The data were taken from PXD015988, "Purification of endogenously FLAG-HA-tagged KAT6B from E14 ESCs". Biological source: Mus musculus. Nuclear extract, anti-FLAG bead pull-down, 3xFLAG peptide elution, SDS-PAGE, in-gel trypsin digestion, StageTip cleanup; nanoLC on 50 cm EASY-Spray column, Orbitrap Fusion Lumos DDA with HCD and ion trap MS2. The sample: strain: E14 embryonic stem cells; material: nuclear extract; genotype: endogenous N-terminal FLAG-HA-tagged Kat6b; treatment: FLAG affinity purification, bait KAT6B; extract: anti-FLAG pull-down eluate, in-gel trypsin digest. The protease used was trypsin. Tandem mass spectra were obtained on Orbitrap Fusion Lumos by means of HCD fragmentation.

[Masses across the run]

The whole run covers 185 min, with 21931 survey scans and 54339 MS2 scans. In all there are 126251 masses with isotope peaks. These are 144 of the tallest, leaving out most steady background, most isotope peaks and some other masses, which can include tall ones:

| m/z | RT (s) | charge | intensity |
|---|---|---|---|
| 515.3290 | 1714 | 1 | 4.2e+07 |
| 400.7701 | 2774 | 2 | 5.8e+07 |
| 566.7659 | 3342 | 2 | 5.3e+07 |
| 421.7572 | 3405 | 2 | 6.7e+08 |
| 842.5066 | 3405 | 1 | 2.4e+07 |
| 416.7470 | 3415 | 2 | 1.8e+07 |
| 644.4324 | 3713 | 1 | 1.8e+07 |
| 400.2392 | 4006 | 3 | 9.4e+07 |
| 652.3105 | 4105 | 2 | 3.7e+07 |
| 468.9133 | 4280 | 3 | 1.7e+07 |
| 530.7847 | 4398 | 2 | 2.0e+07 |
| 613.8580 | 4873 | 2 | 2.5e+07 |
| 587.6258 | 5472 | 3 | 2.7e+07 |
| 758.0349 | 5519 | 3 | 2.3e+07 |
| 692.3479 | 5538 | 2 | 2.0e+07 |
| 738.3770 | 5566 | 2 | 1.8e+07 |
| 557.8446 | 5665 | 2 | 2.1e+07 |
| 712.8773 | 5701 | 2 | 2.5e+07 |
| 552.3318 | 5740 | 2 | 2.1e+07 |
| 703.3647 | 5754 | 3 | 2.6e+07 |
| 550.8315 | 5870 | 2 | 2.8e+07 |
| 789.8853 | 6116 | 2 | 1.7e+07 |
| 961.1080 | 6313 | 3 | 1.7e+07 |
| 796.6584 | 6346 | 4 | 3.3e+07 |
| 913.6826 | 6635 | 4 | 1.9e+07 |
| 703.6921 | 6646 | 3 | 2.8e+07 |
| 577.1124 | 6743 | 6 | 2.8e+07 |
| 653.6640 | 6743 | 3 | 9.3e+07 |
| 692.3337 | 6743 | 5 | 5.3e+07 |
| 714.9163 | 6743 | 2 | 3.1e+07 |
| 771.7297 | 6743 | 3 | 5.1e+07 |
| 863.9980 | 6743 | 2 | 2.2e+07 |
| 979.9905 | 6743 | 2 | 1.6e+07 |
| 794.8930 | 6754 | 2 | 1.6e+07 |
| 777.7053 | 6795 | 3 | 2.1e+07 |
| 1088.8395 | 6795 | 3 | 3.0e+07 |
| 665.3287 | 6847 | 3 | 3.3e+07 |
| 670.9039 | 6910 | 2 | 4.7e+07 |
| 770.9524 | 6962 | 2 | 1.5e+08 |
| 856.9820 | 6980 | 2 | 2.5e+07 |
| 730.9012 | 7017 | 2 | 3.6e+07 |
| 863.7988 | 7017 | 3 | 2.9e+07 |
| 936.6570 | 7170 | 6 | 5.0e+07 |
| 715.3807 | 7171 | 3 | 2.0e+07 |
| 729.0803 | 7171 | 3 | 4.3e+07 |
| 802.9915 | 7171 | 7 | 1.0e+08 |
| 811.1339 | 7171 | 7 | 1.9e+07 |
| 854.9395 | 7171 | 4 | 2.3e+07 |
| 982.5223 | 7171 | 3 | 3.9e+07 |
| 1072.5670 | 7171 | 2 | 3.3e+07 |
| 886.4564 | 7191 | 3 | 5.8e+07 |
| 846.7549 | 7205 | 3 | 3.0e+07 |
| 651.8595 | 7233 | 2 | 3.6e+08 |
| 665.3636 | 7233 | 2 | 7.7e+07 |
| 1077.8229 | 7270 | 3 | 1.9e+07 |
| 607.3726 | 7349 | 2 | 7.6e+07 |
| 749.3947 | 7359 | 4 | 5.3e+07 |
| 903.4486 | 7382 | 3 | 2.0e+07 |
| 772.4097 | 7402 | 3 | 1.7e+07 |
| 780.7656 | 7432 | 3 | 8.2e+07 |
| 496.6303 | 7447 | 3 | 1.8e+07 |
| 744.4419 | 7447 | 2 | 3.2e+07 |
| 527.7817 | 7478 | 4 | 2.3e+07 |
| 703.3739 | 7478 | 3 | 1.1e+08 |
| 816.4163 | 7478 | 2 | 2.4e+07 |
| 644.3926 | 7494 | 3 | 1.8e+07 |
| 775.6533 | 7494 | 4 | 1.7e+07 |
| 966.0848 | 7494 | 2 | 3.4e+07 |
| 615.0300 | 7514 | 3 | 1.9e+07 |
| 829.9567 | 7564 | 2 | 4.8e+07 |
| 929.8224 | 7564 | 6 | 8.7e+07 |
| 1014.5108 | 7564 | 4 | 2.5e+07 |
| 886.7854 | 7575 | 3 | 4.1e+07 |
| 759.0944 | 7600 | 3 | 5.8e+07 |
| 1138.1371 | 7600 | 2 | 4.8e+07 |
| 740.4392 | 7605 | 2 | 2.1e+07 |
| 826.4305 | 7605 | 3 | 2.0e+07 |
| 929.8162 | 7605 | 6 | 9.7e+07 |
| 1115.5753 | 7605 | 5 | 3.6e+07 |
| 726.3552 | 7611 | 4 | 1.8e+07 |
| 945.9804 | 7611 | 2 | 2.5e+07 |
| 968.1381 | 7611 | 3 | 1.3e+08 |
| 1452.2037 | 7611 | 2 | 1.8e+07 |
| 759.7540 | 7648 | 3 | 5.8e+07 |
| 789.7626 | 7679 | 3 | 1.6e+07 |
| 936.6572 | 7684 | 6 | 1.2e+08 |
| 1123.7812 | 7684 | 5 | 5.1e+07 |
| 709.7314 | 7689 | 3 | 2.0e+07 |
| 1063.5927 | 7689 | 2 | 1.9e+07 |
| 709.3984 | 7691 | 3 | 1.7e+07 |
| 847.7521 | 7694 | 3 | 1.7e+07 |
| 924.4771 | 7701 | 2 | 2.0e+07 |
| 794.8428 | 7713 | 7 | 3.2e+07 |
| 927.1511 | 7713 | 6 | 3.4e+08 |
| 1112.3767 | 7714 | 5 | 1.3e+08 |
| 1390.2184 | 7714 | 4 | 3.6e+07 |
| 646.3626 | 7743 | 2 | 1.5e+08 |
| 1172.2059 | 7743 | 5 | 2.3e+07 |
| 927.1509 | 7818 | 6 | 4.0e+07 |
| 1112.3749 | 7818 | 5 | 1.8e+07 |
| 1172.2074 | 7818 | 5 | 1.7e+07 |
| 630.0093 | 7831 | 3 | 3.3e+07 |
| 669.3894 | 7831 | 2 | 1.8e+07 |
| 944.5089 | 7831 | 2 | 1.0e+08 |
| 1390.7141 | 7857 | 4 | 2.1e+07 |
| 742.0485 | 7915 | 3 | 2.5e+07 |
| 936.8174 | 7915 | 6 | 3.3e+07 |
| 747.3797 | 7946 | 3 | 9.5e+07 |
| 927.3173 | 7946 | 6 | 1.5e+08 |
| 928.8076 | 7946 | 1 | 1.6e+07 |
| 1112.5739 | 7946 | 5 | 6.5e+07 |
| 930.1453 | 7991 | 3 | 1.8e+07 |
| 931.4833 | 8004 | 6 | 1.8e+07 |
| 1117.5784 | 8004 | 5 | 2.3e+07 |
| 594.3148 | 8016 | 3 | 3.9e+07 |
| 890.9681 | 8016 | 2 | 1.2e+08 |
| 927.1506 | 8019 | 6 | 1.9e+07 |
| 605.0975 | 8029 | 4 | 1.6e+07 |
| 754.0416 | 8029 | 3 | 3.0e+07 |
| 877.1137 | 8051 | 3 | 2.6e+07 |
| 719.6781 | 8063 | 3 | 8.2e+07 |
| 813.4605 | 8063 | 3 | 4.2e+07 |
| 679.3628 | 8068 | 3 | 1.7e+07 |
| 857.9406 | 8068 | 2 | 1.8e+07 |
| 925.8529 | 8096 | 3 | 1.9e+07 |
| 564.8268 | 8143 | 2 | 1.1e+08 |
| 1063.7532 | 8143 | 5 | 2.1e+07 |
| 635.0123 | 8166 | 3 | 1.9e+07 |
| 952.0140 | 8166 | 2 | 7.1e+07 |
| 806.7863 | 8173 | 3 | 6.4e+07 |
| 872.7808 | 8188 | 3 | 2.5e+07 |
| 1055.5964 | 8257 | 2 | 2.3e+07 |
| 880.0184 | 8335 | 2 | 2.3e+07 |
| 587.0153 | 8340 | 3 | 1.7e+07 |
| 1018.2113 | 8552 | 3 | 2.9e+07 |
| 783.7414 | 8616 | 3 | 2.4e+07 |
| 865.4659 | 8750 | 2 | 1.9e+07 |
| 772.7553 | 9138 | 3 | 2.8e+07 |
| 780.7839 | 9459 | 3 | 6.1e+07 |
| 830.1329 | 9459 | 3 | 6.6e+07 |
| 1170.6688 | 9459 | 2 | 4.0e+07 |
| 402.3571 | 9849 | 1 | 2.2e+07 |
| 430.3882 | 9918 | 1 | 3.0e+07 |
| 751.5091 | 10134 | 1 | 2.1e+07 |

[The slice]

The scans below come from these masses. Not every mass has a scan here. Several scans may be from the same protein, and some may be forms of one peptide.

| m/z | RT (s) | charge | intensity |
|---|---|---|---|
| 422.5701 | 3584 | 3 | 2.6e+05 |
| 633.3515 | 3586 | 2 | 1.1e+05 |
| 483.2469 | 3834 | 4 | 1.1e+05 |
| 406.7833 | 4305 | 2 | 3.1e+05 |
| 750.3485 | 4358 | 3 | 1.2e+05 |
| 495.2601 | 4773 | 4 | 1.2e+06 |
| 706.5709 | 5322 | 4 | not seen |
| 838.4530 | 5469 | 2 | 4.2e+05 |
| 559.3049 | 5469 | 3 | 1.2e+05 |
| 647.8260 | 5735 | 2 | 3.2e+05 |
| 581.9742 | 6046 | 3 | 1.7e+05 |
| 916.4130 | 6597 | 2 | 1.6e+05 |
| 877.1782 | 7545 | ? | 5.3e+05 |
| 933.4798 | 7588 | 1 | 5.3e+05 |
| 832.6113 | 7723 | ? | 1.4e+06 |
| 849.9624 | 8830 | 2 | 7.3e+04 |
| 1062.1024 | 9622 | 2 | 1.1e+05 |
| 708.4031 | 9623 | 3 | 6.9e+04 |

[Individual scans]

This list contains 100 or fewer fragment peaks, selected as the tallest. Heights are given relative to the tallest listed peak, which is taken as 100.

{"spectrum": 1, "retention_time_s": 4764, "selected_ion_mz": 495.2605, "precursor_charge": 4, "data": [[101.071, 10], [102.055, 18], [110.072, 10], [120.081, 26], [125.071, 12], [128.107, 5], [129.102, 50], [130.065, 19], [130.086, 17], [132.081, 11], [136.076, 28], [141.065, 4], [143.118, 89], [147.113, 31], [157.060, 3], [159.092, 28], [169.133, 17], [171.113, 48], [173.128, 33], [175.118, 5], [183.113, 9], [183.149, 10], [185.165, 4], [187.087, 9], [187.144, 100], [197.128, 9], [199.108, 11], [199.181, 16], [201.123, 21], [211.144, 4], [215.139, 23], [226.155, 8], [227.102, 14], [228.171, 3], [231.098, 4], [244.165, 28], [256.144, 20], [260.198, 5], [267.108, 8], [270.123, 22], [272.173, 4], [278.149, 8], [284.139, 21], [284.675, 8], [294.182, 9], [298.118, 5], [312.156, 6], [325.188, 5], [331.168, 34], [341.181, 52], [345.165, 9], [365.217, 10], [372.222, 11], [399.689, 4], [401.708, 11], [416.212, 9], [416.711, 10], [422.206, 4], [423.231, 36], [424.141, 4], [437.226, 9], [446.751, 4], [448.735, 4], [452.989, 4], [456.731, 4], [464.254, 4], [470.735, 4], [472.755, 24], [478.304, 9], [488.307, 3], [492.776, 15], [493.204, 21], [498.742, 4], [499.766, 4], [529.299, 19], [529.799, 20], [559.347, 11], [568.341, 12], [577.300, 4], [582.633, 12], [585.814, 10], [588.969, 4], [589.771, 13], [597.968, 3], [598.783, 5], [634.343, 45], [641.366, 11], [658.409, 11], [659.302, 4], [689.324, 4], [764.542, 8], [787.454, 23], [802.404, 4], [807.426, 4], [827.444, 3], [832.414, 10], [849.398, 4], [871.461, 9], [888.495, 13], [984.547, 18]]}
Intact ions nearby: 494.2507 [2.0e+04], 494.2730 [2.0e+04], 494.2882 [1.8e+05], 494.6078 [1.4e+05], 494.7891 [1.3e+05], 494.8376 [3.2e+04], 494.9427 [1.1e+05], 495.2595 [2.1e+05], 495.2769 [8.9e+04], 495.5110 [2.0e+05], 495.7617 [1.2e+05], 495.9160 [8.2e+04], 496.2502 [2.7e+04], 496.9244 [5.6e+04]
Annotated peaks: -
Potential peptides: none found
Part of the spectrum fits: ASKENEWYLAFK, 3+, precursor 495.92. Ions: y1 147.113, y2 294.182, y3 365.217, b4 416.212, y4 478.304, y5 641.366, b6 659.302, y6 827.444

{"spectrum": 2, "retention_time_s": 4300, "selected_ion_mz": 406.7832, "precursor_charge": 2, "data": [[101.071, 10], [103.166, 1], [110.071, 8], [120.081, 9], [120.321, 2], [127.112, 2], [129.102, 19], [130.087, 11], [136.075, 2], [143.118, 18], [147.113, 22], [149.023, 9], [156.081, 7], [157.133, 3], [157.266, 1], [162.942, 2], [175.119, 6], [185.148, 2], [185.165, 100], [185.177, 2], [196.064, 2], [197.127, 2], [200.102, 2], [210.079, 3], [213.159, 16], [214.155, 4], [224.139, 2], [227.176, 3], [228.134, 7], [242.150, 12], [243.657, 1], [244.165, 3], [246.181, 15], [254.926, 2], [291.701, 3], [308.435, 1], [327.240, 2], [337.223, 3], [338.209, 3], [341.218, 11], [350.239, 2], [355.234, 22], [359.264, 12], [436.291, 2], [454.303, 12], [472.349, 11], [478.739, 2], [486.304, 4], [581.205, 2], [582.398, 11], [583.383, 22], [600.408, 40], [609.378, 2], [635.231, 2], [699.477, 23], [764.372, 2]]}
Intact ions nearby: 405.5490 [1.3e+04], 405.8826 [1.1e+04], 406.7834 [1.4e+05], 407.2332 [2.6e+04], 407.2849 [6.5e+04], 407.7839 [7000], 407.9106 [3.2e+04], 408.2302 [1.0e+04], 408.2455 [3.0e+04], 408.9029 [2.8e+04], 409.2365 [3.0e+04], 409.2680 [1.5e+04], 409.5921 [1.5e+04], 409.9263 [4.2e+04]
Annotated peaks:
- 101.071: imm(Q)
- 129.102: y1-H2O
- 130.087: y1-NH3
- 147.113: y1
- 185.165: a2
- 213.159: b2
- 214.155: int. QL-CO
- 227.176: int. LL
- 228.134: int. VQ
- 242.150: int. QL
- 246.181: y2
- 341.218: b3
- 350.239: y6++
- 355.234: int. QLL
- 359.264: y3
- 436.291: b4-H2O
- 454.303: b4
- 472.349: y4
- 583.383: y5-NH3
- 600.408: y5
- 699.477: y6
Potential peptides: {"LVQLLVK": "99%"}
Protein: Junction plakoglobin (Jup, Q02257)

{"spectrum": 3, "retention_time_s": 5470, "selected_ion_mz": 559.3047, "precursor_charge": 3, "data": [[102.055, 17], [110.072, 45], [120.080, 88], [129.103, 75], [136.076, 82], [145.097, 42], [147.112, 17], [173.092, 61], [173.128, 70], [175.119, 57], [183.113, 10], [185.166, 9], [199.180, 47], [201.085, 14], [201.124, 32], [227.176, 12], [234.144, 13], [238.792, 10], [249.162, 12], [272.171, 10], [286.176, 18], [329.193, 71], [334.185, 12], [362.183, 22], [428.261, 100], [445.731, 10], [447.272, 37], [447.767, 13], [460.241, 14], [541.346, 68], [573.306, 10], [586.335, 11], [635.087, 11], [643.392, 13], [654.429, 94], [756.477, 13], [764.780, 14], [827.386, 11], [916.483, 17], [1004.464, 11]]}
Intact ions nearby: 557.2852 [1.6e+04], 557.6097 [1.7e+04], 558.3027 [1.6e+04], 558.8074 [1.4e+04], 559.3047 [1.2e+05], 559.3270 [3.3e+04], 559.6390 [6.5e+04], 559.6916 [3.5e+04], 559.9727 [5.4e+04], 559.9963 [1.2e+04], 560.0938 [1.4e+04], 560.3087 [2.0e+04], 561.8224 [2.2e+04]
Annotated peaks:
- 102.055: imm(E)
- 136.076: imm(Y)
- 145.097: a2
- 173.092: b2
- 175.119: y1
- 199.180: int. LI-CO
- 227.176: int. LI
- 272.171: y2
- 286.176: b3
- 329.193: y3
- 428.261: y4
- 541.346: y5
- 654.429: y6
- 1004.464: b10-H2O
Potential peptides: {"TAIYGESNSVLIVGPR": "99%"}
Protein: Origin recognition complex subunit 4 (Orc4, O88708)

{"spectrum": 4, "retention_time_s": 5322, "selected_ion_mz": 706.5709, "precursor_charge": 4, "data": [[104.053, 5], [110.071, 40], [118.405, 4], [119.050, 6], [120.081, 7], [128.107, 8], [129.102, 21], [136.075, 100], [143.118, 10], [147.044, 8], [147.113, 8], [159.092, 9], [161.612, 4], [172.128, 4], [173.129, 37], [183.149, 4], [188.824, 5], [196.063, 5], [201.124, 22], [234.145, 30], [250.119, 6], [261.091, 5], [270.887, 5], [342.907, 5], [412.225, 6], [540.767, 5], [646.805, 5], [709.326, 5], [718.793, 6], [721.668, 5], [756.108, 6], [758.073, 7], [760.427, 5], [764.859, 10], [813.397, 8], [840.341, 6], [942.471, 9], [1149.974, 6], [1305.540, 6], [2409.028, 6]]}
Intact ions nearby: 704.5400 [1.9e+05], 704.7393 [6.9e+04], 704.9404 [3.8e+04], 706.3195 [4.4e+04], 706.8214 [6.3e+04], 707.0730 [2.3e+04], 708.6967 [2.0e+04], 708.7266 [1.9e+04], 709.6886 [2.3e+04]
Annotated peaks:
- 104.053: imm(M)
- 110.071: imm(H)
- 120.081: imm(F)
- 129.102: y1-H2O
- 147.113: y1
- 173.129: a2
- 201.124: b2
- 234.145: y2
- 709.326: y6
- 718.793: y12++
- 1149.974: y20++
- 1305.540: y11
Potential peptides: {"VTVSHPFMTSADLMEAQHMC(+57.02)SLDSK selected as M+1": "90%"}
Protein: Origin recognition complex subunit 4 (Orc4, O88708)

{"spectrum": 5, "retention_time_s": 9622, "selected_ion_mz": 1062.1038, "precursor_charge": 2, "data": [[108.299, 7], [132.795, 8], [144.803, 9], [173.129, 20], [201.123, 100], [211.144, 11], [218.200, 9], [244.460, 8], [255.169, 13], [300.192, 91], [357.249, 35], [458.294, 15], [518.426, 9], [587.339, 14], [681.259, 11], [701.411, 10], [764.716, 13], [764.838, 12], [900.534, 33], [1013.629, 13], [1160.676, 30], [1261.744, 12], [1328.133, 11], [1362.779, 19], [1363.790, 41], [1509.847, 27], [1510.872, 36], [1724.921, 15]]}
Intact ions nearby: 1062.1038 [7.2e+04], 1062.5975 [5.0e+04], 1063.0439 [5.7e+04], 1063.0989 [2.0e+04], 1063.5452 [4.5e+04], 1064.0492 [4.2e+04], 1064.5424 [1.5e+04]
Annotated peaks:
- 173.129: a2
- 201.123: b2
- 211.144: int. PL
- 300.192: b3
- 357.249: y3
- 458.294: y4
- 587.339: y5
- 900.534: y8
- 1013.629: y9
- 1160.676: y10
- 1261.744: y11
- 1362.779: y12
- 1509.847: y13
- 1724.921: y15
Potential peptides: {"SLVVSQFTTFLSLIETPLK": "99%"}
Protein: Helicase-like transcription factor (Hltf, Q6PCN7)

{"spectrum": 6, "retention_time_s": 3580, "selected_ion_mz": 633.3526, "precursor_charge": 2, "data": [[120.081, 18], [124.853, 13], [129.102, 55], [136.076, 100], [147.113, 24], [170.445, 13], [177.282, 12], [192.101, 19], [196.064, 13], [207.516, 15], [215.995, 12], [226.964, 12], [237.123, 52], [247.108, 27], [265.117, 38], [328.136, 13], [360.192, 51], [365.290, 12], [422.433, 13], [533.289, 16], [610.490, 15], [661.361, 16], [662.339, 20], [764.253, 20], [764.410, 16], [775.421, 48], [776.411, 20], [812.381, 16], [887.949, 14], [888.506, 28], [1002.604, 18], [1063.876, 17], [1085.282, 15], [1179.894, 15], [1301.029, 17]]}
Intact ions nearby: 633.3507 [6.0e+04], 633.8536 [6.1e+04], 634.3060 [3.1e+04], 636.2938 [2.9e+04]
Annotated peaks:
- 129.102: y1-H2O
- 136.076: imm(Y)
- 147.113: y1
- 237.123: a2
- 247.108: b2-H2O
- 265.117: b2
- 360.192: b3-H2O
- 533.289: y4
- 662.339: y5
- 775.421: y6
- 888.506: y7
Potential peptides: {"YTLLLEKEEK": "99%"}
Protein: Nucleolar protein 11 (Nol11, Q8BJW5)

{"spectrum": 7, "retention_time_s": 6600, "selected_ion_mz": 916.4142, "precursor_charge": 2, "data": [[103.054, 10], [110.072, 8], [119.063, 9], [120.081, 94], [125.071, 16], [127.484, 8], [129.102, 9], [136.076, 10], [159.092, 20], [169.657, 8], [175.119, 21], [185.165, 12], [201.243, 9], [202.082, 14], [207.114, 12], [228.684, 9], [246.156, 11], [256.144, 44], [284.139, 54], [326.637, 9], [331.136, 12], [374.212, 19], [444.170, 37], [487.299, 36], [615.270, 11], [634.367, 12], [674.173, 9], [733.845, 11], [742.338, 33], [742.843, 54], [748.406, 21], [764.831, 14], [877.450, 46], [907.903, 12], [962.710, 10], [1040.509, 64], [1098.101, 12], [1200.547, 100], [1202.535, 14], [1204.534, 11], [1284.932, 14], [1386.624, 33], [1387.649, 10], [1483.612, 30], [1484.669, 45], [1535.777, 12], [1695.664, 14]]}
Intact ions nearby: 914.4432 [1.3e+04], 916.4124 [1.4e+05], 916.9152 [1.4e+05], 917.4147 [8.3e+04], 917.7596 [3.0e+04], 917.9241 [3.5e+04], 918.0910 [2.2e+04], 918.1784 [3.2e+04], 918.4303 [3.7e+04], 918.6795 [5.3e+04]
Annotated peaks:
- 120.081: imm(F)
- 136.076: imm(Y)
- 159.092: imm(W)
- 175.119: y1
- 202.082: int. SN
- 207.114: a2
- 246.156: y2
- 256.144: int. PW-CO
- 284.139: int. PW
- 331.136: b3-H2O
- 374.212: y3
- 444.170: int. PWC(+57.02)
- 487.299: y4
- 634.367: y5
- 742.338: y11++
- 742.843: y11++ iso1
- 748.406: y6
- 877.450: y7
- 907.903: parent-NH3++
- 1040.509: y8
- 1200.547: y9
- 1386.624: y10
Potential peptides: {"FSNPWC(+57.02)YENFIQAR": "99%"}
Protein: ATP-dependent RNA helicase DHX8 (Dhx8, A2A4P0)

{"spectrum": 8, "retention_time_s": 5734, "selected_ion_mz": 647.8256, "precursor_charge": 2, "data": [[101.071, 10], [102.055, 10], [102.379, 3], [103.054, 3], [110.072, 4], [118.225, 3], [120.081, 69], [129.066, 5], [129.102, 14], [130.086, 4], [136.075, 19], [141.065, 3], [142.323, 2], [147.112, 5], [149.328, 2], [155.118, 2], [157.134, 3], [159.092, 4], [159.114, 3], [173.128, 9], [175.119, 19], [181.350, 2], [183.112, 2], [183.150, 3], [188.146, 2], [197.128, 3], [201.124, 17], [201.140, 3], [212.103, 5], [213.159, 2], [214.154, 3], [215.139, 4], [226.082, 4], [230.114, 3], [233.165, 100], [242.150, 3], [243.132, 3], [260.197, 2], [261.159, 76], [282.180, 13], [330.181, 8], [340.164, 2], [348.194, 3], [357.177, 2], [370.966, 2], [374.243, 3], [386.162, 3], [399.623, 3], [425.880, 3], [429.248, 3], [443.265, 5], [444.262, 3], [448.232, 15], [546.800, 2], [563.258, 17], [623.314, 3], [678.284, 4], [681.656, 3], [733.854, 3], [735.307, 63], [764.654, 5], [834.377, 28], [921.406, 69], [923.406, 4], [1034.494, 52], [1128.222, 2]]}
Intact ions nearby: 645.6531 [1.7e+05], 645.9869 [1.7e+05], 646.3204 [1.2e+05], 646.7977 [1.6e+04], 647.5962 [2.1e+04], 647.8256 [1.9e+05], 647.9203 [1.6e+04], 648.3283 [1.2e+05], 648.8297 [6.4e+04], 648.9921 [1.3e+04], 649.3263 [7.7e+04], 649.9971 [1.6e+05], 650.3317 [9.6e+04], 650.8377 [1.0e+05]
Annotated peaks:
- 120.081: imm(F)
- 173.128: int. LS-CO
- 175.119: y1
- 183.112: int. LS-H2O
- 201.124: int. LS
- 233.165: a2
- 261.159: b2
- 330.181: int. FLS-H2O
- 348.194: int. FLS
- 374.243: b3
- 443.265: b4-H2O
- 448.232: y3
- 563.258: y4
- 678.284: y5
- 735.307: y6
- 834.377: y7
- 921.406: y8
- 1034.494: y9
Potential peptides: {"LFLSVGDDC(+57.02)LR": "99%"}
Protein: Nucleolar protein 11 (Nol11, Q8BJW5)

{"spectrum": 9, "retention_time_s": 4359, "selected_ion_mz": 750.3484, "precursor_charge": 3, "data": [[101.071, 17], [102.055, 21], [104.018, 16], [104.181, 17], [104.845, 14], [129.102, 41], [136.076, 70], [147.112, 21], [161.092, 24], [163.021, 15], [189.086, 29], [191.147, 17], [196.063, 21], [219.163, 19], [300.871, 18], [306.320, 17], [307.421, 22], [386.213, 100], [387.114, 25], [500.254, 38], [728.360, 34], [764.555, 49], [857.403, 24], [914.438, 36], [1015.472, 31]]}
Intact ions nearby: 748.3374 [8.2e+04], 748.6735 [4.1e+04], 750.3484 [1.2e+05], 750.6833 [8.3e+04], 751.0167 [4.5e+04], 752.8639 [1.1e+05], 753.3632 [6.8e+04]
Annotated peaks:
- 101.071: imm(Q)
- 102.055: imm(E)
- 161.092: a2
- 189.086: b2
- 386.213: y3
- 500.254: y4
- 728.360: y6
- 857.403: y7
- 914.438: y8
- 1015.472: y9
Potential peptides: {"TSLSMKDVDQETGEDLNPNR": "90%"}
Protein: ATP-dependent RNA helicase DHX8 (Dhx8, A2A4P0)

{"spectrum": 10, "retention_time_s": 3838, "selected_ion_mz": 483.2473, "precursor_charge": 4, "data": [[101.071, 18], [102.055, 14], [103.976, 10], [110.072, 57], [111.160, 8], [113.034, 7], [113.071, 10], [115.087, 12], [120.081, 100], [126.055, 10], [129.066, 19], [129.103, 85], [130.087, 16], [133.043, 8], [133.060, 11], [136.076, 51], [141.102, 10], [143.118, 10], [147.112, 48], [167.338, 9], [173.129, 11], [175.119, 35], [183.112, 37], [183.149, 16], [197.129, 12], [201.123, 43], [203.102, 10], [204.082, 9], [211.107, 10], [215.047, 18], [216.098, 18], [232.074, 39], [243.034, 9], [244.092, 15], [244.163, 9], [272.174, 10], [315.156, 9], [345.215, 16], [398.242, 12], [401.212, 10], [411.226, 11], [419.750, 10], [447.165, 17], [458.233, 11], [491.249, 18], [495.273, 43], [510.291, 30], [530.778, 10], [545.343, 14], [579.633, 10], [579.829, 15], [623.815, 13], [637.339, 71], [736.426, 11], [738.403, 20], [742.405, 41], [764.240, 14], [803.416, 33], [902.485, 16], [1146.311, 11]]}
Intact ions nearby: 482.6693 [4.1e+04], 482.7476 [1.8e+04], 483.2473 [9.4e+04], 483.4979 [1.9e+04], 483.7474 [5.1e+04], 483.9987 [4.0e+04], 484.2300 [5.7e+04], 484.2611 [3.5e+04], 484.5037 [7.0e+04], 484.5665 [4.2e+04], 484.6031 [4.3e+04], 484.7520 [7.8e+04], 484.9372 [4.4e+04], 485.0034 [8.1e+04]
Annotated peaks:
- 101.071: imm(Q)
- 102.055: imm(E)
- 129.103: y1-H2O
- 130.087: y1-NH3
- 133.043: imm(C(cam))
- 147.112: y1
- 204.082: a2
- 232.074: b2
- 447.165: b4
- 495.273: y12+++
- 545.343: y4
- 579.829: y9++
- 637.339: y10++
- 742.405: y12++
- 803.416: y6
- 902.485: y7
Potential peptides: {"AC(+57.02)TNPIDQKVEEELRK": "99%"}
Protein: General transcription factor 3C polypeptide 5 (Gtf3c5, Q8R2T8)

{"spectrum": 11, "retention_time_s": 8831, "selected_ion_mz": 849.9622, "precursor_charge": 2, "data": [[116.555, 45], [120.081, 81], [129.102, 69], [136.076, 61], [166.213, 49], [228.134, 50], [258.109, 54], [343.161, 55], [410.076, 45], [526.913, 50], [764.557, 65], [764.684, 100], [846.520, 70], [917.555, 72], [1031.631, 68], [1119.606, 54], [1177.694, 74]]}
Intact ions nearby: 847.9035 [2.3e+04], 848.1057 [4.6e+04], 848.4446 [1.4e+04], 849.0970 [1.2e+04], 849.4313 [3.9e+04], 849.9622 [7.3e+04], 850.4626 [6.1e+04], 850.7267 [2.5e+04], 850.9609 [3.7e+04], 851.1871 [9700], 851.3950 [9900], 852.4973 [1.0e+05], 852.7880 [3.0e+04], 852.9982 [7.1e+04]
Annotated peaks:
- 120.081: imm(F)
- 136.076: imm(Y)
- 846.520: y7
- 917.555: y8
- 1177.694: y10
Potential peptides: {"YTEQFLALIGQFIR": "60%"}
Protein: WASH complex subunit 5 (Washc5, Q8C2E7), if the peptide is right

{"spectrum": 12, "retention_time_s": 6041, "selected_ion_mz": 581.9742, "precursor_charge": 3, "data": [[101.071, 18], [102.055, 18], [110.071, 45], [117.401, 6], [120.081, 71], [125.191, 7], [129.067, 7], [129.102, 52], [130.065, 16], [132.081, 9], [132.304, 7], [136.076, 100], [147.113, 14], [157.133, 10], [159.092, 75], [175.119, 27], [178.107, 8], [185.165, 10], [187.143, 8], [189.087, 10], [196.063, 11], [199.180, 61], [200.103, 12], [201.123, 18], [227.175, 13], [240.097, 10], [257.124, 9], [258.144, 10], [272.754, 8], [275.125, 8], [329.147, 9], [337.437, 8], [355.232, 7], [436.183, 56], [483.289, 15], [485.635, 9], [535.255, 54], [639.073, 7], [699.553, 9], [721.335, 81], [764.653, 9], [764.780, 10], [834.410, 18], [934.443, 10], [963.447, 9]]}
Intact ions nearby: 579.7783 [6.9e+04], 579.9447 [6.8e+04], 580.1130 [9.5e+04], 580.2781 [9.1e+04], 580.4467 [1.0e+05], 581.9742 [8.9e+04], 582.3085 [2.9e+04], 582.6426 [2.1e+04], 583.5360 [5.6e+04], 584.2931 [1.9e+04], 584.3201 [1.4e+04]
Annotated peaks:
- 101.071: imm(Q)
- 102.055: imm(E)
- 129.102: y1-H2O
- 147.113: y1
- 159.092: imm(W)
- 199.180: a2
- 200.103: int. AQ
- 227.175: b2
- 257.124: int. QQ
- 258.144: y2-H2O
- 355.232: b3
- 436.183: y3
- 483.289: b4
- 535.255: y4
- 721.335: y5
- 834.410: y6
- 963.447: y7
Potential peptides: {"LIQQVAQEIWVC(+57.02)EK": "99%"}
Protein: ATP-binding cassette sub-family F member 2 (Abcf2, Q99LE6)

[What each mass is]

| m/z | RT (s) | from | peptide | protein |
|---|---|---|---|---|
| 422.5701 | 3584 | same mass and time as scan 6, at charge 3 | YTLLLEKEEK | Nol11 |
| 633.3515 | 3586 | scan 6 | YTLLLEKEEK | Nol11 |
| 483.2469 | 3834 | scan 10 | AC(+57.02)TNPIDQKVEEELRK | Gtf3c5 |
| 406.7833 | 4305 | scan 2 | LVQLLVK | Jup |
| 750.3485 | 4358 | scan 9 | TSLSMKDVDQETGEDLNPNR | Dhx8 |
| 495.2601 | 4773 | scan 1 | unlabelled | - |
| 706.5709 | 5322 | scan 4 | VTVSHPFMTSADLMEAQHMC(+57.02)SLDSK selected as M+1 | Orc4 |
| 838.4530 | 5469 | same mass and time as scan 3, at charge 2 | TAIYGESNSVLIVGPR | Orc4 |
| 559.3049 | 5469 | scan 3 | TAIYGESNSVLIVGPR | Orc4 |
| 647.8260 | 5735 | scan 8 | LFLSVGDDC(+57.02)LR | Nol11 |
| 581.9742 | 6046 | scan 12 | LIQQVAQEIWVC(+57.02)EK | Abcf2 |
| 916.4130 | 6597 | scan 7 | FSNPWC(+57.02)YENFIQAR | Dhx8 |
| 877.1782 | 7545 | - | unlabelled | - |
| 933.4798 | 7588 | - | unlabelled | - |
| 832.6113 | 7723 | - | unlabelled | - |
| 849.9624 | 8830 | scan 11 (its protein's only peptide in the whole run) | YTEQFLALIGQFIR (uncertain) | Washc5, if the peptide is right (rests on one peptide) |
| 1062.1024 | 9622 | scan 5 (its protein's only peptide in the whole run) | SLVVSQFTTFLSLIETPLK | Hltf (rests on one peptide) |
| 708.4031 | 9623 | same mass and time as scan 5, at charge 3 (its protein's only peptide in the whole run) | SLVVSQFTTFLSLIETPLK | Hltf (rests on one peptide) |

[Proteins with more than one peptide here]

- Scans 3 and 4: 2 peptides of Origin recognition complex subunit 4 (Orc4, O88708). These scans cover residues 52-67 and 287-311 of its 433 residues.
- Scans 6 and 8: 2 peptides of Nucleolar protein 11 (Nol11, Q8BJW5). These scans cover residues 192-201 and 505-515 of its 723 residues.
- Scans 7 and 9: 2 peptides of ATP-dependent RNA helicase DHX8 (Dhx8, A2A4P0). These scans cover residues 355-374 and 1081-1094 of its 1244 residues.